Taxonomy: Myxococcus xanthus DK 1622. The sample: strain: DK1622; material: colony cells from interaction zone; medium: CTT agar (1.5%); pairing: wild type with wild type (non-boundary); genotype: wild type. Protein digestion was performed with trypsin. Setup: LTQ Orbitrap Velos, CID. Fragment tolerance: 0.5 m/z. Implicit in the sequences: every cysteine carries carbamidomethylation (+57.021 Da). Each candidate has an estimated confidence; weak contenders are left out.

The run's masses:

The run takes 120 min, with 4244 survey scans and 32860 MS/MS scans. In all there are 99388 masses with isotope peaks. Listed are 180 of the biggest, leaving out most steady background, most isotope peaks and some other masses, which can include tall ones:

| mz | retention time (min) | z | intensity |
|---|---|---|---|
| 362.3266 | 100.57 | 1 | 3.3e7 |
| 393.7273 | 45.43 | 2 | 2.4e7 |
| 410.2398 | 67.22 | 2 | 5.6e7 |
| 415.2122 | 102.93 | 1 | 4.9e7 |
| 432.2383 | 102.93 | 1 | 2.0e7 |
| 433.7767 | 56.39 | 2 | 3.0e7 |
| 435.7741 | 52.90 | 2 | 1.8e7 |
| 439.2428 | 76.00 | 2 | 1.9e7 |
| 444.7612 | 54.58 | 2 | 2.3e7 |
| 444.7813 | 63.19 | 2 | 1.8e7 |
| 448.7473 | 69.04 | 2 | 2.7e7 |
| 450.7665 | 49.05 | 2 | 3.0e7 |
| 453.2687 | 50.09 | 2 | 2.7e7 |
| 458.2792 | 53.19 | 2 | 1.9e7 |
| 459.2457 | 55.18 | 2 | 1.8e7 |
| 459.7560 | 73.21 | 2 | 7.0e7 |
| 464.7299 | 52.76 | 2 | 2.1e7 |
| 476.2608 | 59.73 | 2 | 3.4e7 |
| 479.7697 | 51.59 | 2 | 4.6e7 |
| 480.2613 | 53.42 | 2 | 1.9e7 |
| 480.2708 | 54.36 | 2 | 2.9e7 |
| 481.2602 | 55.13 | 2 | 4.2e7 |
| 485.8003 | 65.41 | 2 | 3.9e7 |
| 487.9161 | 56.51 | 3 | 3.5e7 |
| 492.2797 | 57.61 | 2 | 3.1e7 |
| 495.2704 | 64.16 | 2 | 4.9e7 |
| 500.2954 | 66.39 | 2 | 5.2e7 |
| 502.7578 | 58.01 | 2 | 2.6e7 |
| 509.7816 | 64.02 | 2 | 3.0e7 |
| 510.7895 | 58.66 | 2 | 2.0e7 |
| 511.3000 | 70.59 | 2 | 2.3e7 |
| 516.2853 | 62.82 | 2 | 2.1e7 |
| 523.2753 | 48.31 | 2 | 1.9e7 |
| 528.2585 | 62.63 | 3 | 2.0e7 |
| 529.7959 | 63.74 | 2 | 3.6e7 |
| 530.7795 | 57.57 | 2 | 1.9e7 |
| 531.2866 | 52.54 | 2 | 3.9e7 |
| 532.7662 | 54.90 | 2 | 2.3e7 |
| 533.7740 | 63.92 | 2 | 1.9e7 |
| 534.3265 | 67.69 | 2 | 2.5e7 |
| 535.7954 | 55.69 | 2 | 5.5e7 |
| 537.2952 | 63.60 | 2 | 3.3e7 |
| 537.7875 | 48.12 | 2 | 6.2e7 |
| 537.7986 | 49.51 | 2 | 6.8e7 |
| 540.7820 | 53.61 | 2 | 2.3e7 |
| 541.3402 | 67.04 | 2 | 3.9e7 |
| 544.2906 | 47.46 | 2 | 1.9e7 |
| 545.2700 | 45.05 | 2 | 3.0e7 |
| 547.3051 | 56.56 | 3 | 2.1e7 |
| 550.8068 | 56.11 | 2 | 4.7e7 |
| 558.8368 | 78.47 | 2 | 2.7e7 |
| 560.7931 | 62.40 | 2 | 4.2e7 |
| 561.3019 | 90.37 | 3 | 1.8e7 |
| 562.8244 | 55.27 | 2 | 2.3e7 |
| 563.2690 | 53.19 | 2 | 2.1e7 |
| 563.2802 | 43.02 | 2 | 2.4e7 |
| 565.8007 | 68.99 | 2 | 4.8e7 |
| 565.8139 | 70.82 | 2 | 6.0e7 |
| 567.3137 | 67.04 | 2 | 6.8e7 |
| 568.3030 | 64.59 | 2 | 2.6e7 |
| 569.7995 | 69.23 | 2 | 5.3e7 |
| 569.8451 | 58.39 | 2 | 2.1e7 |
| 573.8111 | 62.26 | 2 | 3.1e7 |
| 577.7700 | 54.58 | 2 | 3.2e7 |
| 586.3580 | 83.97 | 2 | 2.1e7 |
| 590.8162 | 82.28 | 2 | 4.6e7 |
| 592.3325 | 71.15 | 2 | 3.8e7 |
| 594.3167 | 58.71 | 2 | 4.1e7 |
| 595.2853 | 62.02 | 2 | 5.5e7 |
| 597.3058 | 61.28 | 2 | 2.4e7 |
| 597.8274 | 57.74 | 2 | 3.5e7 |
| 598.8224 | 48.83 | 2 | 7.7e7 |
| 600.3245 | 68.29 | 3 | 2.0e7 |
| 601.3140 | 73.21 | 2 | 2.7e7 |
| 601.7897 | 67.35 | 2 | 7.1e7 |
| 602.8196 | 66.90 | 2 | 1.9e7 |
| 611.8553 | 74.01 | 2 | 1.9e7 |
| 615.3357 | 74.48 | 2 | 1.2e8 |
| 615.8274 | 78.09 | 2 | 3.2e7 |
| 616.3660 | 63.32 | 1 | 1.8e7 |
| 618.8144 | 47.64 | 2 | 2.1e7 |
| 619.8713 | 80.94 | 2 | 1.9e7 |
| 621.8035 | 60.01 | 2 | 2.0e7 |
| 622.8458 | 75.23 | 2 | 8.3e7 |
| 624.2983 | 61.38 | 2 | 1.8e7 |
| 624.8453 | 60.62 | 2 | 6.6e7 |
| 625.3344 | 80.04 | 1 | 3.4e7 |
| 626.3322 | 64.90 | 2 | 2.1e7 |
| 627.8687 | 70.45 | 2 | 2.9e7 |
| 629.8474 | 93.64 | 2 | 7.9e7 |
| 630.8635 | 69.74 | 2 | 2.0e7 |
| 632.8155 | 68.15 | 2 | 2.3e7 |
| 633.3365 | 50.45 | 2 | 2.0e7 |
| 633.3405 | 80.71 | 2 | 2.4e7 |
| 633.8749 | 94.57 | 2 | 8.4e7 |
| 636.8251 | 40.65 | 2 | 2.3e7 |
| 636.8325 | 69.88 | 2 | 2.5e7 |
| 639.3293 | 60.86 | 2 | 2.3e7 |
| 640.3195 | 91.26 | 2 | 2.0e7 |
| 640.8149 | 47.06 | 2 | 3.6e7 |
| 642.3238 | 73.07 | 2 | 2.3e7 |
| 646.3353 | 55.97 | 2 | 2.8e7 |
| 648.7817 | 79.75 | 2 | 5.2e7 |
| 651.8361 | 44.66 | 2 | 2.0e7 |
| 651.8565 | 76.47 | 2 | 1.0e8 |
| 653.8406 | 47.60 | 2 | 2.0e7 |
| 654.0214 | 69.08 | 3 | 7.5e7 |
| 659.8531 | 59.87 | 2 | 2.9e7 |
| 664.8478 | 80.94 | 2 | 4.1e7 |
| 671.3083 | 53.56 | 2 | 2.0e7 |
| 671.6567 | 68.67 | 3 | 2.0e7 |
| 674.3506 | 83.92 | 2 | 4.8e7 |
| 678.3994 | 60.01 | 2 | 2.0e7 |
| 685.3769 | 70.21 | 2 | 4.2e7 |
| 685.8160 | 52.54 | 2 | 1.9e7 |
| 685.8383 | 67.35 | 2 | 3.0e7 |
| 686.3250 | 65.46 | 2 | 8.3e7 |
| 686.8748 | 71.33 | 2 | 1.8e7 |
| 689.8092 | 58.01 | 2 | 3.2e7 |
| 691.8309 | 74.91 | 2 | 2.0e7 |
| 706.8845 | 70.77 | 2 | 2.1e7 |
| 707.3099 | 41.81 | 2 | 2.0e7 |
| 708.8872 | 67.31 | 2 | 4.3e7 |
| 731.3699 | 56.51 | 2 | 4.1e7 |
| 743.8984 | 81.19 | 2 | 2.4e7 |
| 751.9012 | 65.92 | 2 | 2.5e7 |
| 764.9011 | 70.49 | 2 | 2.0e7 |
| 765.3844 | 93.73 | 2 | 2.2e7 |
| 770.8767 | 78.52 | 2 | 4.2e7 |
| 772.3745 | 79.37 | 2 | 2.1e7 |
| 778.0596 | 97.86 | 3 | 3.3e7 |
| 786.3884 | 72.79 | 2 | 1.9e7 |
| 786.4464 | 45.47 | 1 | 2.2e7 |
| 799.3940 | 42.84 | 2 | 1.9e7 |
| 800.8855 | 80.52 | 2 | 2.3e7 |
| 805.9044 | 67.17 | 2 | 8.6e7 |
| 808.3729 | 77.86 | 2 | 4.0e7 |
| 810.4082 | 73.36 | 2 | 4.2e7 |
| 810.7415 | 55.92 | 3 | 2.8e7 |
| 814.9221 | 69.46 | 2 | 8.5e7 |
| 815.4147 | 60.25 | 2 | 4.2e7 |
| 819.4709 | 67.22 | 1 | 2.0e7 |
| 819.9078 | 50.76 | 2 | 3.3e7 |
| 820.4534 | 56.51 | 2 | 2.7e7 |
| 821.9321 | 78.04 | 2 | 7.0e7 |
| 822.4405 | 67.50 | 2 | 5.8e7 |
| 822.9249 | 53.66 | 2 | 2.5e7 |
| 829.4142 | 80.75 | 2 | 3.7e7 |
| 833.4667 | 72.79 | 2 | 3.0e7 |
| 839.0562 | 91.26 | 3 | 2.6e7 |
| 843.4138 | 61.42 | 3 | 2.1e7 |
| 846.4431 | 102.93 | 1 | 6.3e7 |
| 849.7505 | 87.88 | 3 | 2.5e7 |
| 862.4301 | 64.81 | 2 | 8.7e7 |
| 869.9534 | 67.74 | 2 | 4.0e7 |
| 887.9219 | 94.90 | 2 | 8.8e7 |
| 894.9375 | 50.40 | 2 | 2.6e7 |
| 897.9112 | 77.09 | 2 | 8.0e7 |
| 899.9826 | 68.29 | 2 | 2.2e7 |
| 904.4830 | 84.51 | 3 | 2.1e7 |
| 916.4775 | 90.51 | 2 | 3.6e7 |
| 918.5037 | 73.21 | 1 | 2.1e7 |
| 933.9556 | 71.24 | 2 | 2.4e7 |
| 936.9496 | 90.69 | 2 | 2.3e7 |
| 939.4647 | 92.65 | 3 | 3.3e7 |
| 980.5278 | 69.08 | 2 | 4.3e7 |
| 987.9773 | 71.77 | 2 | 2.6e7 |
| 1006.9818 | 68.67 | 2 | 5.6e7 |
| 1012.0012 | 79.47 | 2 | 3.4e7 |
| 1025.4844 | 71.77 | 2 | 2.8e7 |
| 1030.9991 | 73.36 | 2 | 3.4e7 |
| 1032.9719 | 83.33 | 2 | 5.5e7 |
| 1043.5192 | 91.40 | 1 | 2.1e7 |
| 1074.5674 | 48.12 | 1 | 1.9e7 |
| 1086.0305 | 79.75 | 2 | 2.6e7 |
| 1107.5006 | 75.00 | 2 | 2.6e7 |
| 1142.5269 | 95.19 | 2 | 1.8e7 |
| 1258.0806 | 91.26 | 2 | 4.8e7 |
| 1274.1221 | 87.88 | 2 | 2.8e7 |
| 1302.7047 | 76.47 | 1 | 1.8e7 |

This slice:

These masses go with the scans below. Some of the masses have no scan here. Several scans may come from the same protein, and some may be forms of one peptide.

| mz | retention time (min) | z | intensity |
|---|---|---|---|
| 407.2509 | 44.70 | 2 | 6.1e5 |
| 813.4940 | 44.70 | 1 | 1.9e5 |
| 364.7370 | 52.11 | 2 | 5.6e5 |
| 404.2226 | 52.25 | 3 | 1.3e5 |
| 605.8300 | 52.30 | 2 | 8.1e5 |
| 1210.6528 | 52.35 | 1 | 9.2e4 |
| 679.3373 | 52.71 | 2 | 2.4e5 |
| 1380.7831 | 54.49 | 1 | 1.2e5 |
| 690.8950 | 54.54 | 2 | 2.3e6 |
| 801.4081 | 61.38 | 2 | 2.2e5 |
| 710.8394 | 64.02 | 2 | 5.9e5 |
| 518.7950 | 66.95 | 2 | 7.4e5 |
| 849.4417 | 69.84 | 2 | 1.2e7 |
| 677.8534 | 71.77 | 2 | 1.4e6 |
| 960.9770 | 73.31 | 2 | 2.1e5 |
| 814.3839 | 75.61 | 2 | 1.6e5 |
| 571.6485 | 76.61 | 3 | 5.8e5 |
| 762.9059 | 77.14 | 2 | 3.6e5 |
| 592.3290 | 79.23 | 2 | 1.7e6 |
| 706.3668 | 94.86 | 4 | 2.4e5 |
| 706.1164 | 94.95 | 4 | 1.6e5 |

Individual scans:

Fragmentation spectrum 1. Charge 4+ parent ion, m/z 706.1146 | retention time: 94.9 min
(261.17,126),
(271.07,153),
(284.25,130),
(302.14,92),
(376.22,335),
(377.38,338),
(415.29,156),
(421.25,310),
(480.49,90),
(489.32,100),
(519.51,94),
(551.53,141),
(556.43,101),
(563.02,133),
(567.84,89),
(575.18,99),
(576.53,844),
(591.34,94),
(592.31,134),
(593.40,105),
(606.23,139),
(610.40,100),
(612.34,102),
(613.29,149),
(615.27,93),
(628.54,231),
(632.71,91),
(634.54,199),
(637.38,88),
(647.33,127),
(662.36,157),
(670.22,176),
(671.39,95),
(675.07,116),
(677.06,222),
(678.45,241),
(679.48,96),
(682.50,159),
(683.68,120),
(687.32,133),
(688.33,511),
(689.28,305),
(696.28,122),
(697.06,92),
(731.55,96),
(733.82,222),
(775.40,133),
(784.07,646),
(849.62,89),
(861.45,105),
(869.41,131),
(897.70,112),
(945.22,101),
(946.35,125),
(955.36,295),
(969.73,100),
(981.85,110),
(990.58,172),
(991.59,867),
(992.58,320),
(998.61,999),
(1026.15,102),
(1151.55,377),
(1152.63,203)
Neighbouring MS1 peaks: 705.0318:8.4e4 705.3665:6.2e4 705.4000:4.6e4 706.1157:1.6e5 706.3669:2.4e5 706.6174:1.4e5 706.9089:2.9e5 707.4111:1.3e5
Candidate sequences:
1. VTNANLSAAADNLTLEVAQHLGENTVR (90%)
Annotation:
y4	489.32
y11^2	612.34
b6	613.29
b13^2	628.54
y12^2	677.06
y14^2	784.07
b17^2	849.62
y16^2	897.70
y17^2	955.36
y18^2	990.58
y19^2	1026.15

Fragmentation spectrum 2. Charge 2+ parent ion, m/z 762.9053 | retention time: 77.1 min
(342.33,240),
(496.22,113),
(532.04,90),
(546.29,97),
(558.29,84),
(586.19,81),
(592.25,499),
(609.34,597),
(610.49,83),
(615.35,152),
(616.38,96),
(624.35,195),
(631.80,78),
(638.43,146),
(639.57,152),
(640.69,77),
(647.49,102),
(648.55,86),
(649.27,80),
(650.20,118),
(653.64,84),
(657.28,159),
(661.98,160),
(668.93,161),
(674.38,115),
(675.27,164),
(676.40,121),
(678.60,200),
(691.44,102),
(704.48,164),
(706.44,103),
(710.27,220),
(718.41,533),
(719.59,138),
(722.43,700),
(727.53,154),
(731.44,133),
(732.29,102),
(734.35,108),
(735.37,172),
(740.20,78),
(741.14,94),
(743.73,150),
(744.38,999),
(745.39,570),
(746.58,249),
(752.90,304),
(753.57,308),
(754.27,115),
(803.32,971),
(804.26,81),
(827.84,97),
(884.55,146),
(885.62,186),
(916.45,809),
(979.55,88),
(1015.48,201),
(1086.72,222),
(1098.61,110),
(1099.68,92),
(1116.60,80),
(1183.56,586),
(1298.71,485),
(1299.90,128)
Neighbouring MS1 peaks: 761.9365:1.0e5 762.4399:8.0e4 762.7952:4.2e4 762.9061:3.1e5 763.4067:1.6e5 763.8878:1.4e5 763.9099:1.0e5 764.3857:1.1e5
Candidate sequences:
1. ILDPAVIGAEHYGVA (99%)
Annotation:
b3	342.33
y5	546.29
y12^2	592.25
b6	609.34
b6+i	610.49
y6-H2O	657.28
y6	675.27
b7-H2O	704.48
y14^2	706.44
b14^2	718.41
b7	722.43
parent-H2O^2	753.57
y8	803.32
y8+i	804.26
y9	916.45
b10	979.55
y10	1015.48
b11-H2O	1098.61
b11-H2O+i	1099.68
b11	1116.60
y12	1183.56
y13	1298.71
y13+i	1299.90

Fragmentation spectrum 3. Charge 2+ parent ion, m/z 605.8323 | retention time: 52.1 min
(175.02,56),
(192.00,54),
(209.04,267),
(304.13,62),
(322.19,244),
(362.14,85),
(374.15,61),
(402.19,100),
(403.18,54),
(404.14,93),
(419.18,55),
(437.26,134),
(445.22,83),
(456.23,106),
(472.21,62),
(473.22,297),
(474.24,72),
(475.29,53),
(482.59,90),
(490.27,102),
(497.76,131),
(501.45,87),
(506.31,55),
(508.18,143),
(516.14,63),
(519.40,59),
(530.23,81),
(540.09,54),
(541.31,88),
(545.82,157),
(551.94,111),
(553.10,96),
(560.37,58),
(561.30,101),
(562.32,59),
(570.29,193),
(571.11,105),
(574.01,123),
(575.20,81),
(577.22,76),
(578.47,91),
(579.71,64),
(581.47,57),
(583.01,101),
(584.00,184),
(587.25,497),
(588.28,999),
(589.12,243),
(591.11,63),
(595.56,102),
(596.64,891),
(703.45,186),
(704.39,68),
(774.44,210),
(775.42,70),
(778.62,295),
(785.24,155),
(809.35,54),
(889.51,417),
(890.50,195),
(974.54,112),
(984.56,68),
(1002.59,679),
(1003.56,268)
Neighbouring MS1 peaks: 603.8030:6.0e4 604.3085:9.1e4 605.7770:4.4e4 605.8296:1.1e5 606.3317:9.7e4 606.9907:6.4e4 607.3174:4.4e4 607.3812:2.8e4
Candidate sequences:
1. AHLDATTVLNR (99%)
Annotation:
y1	175.02
b2	209.04
b3-H2O	304.13
b3	322.19
y3	402.19
b4-H2O	419.18
b4	437.26
y8^2	445.22
b5-H2O	490.27
y4	501.45
b5	508.18
y10^2	570.29
parent-H2O^2	596.64
y6	703.45
y6+i	704.39
y7	774.44
y7+i	775.42
b8	809.35
y8	889.51
y8+i	890.50
y9-H2O	984.56
y9	1002.59
y9+i	1003.56

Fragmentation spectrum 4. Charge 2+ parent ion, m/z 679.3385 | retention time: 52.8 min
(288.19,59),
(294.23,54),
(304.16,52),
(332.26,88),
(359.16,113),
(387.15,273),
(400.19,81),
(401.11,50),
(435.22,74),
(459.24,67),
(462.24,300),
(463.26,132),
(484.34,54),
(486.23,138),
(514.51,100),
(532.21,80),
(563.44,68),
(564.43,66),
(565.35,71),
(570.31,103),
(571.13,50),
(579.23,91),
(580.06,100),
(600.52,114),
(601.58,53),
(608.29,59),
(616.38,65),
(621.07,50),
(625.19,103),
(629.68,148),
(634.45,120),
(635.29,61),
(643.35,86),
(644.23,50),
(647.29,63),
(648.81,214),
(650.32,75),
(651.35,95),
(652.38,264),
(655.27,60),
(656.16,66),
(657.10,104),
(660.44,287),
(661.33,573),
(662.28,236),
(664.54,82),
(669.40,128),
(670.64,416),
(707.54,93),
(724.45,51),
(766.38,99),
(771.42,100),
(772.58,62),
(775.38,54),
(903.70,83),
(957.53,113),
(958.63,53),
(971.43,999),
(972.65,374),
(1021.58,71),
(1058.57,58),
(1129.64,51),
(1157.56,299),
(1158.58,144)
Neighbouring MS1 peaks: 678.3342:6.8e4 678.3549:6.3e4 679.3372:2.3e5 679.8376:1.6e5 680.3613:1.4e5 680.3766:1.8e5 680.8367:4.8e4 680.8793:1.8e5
Candidate sequences:
1. VTGEPVDEMGPVK (99%)
Annotation:
a4	359.16
b4	387.15
y4	400.19
b5	484.34
y9^2	486.23
b6-H2O	565.35
y11^2	579.23
y6-NH3	643.35
y6	660.44
parent-H2O^2	670.64
y7	775.38
y9	971.43
y11	1157.56
y11+i	1158.58

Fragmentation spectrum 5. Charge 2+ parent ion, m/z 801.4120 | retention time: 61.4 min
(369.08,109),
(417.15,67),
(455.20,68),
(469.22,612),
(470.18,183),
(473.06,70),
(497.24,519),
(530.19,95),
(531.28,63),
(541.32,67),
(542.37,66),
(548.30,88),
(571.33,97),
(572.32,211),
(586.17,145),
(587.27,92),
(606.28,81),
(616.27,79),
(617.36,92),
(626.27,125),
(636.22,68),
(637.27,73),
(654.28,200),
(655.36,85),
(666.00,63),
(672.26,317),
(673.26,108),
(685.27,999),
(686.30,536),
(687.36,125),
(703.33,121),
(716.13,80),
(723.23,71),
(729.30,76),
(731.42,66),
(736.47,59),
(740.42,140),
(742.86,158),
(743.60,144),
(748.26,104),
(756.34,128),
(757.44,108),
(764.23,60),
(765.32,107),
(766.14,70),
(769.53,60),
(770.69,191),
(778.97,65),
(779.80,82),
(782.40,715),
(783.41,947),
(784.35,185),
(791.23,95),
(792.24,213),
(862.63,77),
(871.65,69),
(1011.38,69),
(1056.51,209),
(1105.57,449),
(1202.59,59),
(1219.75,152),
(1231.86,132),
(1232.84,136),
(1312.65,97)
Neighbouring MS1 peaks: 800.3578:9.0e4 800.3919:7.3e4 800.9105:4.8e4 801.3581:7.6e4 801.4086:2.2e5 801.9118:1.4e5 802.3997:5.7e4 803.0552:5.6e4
Candidate sequences:
1. AVLVYGQMNEPPGAR (99%)
Annotation:
y5	497.24
y6	626.27
b7	731.42
y7	740.42
parent-H2O^2	792.24
b8	862.63
y10	1056.51
b10	1105.57

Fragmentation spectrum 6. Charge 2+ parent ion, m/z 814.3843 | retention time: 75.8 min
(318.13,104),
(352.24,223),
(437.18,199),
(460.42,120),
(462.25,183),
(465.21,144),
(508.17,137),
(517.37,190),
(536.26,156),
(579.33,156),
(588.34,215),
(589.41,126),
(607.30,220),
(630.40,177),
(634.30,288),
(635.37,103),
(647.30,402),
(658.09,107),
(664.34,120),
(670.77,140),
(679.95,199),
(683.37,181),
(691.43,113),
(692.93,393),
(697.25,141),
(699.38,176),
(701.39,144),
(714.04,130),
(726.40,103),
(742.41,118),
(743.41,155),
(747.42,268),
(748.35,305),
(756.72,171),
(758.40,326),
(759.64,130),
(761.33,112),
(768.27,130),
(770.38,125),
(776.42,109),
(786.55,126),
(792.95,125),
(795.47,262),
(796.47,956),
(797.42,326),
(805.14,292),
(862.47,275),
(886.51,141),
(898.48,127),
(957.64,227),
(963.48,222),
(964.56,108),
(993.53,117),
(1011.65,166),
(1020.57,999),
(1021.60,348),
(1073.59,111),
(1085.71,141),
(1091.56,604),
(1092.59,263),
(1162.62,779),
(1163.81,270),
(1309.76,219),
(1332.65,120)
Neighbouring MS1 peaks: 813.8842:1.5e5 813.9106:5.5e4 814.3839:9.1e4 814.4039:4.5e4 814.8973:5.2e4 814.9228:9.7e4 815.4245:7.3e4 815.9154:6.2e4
Candidate sequences: not identified

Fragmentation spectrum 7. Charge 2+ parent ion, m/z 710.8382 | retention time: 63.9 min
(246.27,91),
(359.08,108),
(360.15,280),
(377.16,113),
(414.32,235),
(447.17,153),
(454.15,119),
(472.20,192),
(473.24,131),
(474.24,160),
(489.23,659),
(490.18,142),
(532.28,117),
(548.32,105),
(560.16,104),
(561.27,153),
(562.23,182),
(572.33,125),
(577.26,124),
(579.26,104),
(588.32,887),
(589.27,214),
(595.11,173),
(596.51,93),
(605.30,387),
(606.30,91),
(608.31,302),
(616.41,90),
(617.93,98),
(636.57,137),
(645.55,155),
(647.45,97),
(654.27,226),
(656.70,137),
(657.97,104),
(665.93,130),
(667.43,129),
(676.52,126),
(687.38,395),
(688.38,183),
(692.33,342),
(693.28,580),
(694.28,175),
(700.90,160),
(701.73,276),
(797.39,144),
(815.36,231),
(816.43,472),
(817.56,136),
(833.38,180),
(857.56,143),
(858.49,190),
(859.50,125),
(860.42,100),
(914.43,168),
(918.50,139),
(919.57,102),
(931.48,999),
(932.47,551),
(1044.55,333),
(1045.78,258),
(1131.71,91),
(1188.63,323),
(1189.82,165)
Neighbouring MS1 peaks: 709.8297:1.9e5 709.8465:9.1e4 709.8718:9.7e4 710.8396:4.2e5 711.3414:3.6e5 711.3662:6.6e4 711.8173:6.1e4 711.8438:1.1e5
Candidate sequences:
1. MTGSIDEVVENAR (99%)
Annotation:
y2	246.27
b4-H2O	359.08
y3	360.15
b4	377.16
b5-H2O or y4-NH3	472.20
y4	489.23
a6	577.26
y5	588.32
y5+i	589.27
b6	605.30
b6+i	606.30
y12^2	645.55
y6	687.38
y6+i	688.38
parent-H2O^2	701.73
b8-H2O	815.36
y7	816.43
y7+i	817.56
b8	833.38
b9-H2O or y8-NH3	914.43
y8	931.48
y9	1044.55
y10	1131.71
y11	1188.63
y11+i	1189.82

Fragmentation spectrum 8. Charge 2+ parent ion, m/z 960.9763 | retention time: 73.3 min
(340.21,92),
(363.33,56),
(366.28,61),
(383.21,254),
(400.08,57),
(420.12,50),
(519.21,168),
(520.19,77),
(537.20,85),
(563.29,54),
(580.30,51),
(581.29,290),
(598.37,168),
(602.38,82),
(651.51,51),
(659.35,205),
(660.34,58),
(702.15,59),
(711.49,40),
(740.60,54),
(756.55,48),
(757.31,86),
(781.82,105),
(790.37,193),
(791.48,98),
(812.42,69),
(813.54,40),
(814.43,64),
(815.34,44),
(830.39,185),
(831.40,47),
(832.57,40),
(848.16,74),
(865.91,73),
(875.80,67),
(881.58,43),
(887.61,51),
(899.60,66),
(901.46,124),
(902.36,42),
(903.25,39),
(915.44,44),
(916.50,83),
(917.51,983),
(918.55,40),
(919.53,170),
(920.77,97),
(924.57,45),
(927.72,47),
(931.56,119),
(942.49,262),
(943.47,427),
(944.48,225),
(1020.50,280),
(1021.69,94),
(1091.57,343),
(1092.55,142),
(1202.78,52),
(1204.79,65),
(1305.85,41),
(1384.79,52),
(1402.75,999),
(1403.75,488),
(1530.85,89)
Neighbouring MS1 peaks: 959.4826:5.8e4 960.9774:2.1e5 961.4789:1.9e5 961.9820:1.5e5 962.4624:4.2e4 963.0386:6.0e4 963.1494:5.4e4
Candidate sequences:
1. AVGYQPTLATEMGGLQER (99%)
Annotation:
a4	363.33
b5	519.21
b5+i	520.19
b6-H2O	598.37
y5	602.38
y6	659.35
y6+i	660.34
y7	790.37
y7+i	791.48
b8-H2O	812.42
b8	830.39
b8+i	831.40
b9	901.46
y17-H2O^2	916.50
y8	919.53
y9	1020.50
y9+i	1021.69
y10	1091.57
y10+i	1092.55
y13-H2O	1384.79
y13	1402.75
y13+i	1403.75
y14	1530.85

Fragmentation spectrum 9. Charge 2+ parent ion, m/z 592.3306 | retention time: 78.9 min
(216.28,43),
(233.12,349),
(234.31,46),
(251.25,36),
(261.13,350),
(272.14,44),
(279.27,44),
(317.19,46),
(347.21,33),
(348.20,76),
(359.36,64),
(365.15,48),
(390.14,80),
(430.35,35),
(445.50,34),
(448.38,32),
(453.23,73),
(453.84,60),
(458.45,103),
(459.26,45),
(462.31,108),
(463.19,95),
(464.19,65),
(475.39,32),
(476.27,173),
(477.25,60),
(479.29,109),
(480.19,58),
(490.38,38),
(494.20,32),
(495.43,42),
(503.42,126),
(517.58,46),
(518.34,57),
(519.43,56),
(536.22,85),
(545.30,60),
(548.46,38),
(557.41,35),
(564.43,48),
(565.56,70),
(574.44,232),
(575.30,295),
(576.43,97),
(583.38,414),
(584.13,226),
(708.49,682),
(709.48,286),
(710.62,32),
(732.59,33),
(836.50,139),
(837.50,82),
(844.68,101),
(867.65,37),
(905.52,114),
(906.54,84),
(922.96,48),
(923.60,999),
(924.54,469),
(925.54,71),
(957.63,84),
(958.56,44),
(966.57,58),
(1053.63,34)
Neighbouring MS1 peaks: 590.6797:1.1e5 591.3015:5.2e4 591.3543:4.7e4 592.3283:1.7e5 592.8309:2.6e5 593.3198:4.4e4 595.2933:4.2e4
Candidate sequences:
1. FLSQPFFVAK (99%)
Annotation:
a2	233.12
b2	261.13
y3	317.19
b3	348.20
a4	448.38
b4-H2O	458.45
y8^2	462.31
b4	476.27
b4+i	477.25
a5	545.30
parent-H2O^2	583.38
y6	708.49
y6+i	709.48
y7	836.50
y7+i	837.50
b7	867.65
y8-H2O	905.52
y8-H2O+i	906.54
y8	923.60
y8+i	924.54
b8	966.57

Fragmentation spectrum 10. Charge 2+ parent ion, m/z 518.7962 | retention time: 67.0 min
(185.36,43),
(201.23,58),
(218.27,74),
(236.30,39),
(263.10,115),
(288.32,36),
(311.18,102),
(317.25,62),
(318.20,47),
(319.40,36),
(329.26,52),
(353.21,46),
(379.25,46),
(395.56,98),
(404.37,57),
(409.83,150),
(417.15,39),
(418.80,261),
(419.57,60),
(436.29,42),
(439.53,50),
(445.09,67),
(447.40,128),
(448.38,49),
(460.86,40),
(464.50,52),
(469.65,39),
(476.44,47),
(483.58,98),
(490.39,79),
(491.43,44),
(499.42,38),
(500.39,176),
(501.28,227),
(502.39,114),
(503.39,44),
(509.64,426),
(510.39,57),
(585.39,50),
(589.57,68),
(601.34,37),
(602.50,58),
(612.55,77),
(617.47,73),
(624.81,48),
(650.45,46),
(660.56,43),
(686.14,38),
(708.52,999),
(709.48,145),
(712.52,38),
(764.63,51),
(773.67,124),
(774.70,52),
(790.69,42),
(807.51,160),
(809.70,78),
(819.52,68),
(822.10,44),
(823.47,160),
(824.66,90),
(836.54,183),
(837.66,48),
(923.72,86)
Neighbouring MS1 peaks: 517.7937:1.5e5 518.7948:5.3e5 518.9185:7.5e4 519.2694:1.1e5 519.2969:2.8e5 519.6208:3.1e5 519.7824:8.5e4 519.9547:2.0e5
Relative to scan 9, the neutral mass is about 147.07 Da lighter. The peaks in common include that scan's y3, y6, y7 and y8. Moved by the same mass: scan 9's b4 to 329.26 (b3 here).
Candidate sequences:
1. LSQPFFVAK (99%)
Annotation:
y2	218.27
b3-H2O	311.18
y3	317.25
b3	329.26
y7^2	418.80
y4-NH3	447.40
y4-NH3+i	448.38
parent-H2O^2	509.64
y6	708.52
y6+i	709.48
y7	836.54
y7+i	837.66
y8	923.72

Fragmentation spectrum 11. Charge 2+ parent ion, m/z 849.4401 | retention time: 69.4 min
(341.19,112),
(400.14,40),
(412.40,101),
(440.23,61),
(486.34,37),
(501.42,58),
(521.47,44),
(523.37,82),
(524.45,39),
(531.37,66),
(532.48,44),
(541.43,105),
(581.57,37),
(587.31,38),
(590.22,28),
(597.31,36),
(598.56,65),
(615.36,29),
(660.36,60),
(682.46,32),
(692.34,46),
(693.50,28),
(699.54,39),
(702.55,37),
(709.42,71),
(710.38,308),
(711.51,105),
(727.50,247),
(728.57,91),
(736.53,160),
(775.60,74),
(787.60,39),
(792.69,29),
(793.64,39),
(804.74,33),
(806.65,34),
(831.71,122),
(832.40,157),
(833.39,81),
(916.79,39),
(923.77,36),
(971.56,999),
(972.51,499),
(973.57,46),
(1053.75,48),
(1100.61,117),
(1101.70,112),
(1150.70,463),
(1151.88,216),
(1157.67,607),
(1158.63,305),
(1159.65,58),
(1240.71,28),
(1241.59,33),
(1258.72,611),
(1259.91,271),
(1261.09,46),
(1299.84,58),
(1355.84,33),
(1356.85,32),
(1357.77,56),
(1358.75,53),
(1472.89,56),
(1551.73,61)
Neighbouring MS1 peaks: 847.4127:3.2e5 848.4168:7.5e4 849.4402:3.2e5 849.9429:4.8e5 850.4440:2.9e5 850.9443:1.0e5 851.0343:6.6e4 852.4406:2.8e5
Compared with scan 4, this peptide measures about 340.20 Da heavier. Recurring here: that scan's y6, y7, y9, y9^2 and y11. Shifted by that mass: that scan's b4 to 727.50 (b7 here).
Candidate sequences:
1. ILNVTGEPVDEMGPVK (99%)
Annotation:
b3	341.19
a4	412.40
b4	440.23
y9^2	486.34
b5-H2O	523.37
y5	531.37
b5	541.43
b6-NH3	581.57
b6	598.56
y6	660.36
a7	699.54
b7-H2O	709.42
b7-NH3	710.38
b7-NH3+i	711.51
b7	727.50
b7+i	728.57
y14^2	736.53
y7	775.60
b8-H2O	806.65
y9	971.56
y9+i	972.51
y10	1100.61
b11-NH3	1150.70
b11-NH3+i	1151.88
y11	1157.67
y11+i	1158.63
y12-H2O	1240.71
y12-NH3	1241.59
y12	1258.72
y12+i	1259.91
b13	1355.84
b13+i	1356.85
y13	1357.77
y13+i	1358.75
b15	1551.73

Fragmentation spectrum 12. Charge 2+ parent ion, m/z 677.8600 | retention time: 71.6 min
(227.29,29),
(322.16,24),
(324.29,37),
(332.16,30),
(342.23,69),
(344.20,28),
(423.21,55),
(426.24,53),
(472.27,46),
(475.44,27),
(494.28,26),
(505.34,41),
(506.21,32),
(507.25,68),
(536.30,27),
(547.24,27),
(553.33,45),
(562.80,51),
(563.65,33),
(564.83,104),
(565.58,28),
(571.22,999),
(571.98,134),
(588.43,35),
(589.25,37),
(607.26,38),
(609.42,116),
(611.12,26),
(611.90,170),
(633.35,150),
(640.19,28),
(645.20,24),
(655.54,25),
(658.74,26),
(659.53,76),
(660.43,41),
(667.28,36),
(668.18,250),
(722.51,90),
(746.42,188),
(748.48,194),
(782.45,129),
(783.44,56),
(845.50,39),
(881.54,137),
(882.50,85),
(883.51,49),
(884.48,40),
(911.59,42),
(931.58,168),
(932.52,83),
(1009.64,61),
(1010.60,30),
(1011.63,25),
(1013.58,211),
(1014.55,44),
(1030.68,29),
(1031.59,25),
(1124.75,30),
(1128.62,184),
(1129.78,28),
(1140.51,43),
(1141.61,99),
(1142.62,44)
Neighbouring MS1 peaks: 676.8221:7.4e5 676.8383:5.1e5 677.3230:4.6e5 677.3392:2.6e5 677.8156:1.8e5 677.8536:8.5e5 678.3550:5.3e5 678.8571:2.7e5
Against scan 2, the neutral mass is about 170.09 Da lighter. Recurring here: that scan's b3, b6 and b7. Moved by the same mass: that scan's y6 to 505.34 (y4 here), y8 to 633.35 (y6 here), y9 to 746.42 (y7 here), y10 to 845.50 (y8 here), y12 to 1013.58 (y10 here).
Candidate sequences:
1. ILDPAVIGAEHYG (99%)
Annotation:
b2	227.29
b3-H2O	324.29
b3	342.23
y4	505.34
y11^2	564.83
b6	609.42
y6	633.35
b7	722.51
y7	746.42
y8	845.50
y10	1013.58
y10+i	1014.55
y11	1128.62
y11+i	1129.78

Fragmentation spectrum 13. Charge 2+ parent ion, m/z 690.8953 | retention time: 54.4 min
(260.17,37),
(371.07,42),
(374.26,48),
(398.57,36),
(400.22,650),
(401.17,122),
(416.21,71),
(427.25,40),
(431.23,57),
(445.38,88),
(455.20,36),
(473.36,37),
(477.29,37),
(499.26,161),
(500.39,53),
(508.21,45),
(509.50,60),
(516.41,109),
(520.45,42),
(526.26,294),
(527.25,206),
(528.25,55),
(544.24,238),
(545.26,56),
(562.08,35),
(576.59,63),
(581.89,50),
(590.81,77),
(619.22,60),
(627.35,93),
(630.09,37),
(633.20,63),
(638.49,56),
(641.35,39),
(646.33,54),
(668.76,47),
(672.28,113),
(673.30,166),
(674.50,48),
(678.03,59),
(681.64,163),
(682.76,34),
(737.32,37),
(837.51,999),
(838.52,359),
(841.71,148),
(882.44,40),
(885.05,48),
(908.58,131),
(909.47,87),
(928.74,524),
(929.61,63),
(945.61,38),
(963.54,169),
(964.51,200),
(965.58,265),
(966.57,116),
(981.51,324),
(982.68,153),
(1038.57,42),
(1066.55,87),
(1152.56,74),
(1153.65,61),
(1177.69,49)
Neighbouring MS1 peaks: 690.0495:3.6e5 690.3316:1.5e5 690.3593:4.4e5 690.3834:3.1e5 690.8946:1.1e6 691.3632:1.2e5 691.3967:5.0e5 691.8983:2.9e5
Candidate sequences:
1. VTNTGAPIQVPVGK (99%)
Annotation:
y4	400.22
y4+i	401.17
b4	416.21
b5-H2O	455.20
b5	473.36
y5	499.26
y5+i	500.39
b6-H2O	526.26
b6	544.24
b6+i	545.26
y12^2	590.81
y6	627.35
parent-H2O^2	681.64
b8-NH3	737.32
y8	837.51
y8+i	838.52
b9	882.44
y9	908.58
y9+i	909.47
b10-H2O	963.54
b10-NH3	964.51
y10	965.58
y10+i	966.57
b10	981.51
b10+i	982.68
y11	1066.55
b12	1177.69

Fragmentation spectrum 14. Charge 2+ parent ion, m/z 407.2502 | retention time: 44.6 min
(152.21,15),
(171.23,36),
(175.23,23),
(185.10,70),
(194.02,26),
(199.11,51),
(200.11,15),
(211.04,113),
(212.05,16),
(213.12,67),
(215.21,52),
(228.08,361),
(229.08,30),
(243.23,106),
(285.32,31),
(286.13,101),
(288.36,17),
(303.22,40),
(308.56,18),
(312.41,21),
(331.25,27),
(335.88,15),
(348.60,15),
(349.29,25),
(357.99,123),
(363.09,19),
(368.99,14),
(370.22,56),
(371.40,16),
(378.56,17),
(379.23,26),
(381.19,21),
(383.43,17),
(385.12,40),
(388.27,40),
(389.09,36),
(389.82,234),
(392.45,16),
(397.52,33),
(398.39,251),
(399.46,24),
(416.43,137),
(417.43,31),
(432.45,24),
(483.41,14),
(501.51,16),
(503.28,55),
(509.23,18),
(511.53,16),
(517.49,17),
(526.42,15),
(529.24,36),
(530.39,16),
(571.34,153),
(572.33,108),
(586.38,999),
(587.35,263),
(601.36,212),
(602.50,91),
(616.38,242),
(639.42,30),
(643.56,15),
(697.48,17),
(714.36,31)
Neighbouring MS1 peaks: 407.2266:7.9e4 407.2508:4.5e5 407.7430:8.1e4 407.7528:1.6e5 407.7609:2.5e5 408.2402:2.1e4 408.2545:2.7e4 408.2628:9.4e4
Candidate sequences:
1. VQGILQR (99%)
Annotation:
y1	175.23
b2-NH3	211.04
b2	228.08
y2-NH3	286.13
y2	303.22
y6^2	357.99
a4	370.22
b4-NH3	381.19
y3	416.43
y3+i	417.43
y4	529.24
y4+i	530.39
y5	586.38
y5+i	587.35
b6	639.42
y6	714.36

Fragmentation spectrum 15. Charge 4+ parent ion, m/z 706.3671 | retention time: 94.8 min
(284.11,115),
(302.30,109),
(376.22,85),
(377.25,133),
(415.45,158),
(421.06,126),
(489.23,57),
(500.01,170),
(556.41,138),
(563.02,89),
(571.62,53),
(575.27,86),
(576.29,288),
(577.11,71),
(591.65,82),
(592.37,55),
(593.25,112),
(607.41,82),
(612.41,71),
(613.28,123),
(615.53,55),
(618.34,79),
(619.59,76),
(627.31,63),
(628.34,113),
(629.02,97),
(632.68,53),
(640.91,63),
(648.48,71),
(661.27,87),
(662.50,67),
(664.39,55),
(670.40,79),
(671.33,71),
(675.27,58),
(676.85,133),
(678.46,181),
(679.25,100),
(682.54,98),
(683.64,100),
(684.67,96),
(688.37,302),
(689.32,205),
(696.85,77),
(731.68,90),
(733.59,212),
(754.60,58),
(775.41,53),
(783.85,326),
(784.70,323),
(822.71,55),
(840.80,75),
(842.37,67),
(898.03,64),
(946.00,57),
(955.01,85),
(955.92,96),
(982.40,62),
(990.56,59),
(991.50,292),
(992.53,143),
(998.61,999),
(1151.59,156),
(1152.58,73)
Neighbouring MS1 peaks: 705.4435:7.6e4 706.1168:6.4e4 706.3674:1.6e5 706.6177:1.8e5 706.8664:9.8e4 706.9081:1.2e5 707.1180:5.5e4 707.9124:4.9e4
Candidate sequences:
1. VTNANLSAAADNLTLEVAQHLGENTVR selected as M+1 (90%)
Annotation:
y4	489.23
y10^2	563.02
y11^2	612.41
b6	613.28
y5	618.34
b13^2	628.34
y6	675.27
y12^2	676.85
y13^2	733.59
y14^2	783.85
b9	842.37
y17-H2O^2	946.00
y17^2	955.01
y18^2	990.56

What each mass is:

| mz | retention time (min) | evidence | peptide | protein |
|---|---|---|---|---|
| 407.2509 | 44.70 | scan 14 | VQGILQR | atpD |
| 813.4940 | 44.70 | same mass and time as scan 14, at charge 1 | VQGILQR | atpD |
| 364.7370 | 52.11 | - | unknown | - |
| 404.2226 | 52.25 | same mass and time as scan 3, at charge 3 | AHLDATTVLNR | atpD |
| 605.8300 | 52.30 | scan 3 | AHLDATTVLNR | atpD |
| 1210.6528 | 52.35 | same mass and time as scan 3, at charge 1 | AHLDATTVLNR | atpD |
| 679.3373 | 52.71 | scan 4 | VTGEPVDEMGPVK | atpD |
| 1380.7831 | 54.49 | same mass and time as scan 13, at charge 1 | VTNTGAPIQVPVGK | atpD |
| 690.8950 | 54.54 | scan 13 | VTNTGAPIQVPVGK | atpD |
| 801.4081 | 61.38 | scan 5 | AVLVYGQMNEPPGAR | atpD |
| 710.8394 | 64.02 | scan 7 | MTGSIDEVVENAR | atpD |
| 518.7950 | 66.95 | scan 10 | LSQPFFVAK | atpD |
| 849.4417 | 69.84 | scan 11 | ILNVTGEPVDEMGPVK | atpD |
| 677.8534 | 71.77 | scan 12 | ILDPAVIGAEHYG | atpD |
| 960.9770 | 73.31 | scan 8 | AVGYQPTLATEMGGLQER | atpD |
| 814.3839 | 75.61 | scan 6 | unknown | - |
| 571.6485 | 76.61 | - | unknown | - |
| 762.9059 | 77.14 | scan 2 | ILDPAVIGAEHYGVA | atpD |
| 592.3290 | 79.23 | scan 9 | FLSQPFFVAK | atpD |
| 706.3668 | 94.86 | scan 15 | VTNANLSAAADNLTLEVAQHLGENTVR selected as M+1 | atpD |
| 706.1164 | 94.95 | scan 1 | VTNANLSAAADNLTLEVAQHLGENTVR | atpD |

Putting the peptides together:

- Scans 1, 2, 3, 4, 5, 7, 8, 9, 10, 11, 12, 13, 14 and 15: 13 peptides of ATP synthase subunit beta (atpD, Q1CX36). These scans cover residues 37-63, 79-92, 98-113, 220-234, 283-300, 332-342, 362-376, 379-385, 418-427 and 464-476 of its 481 residues.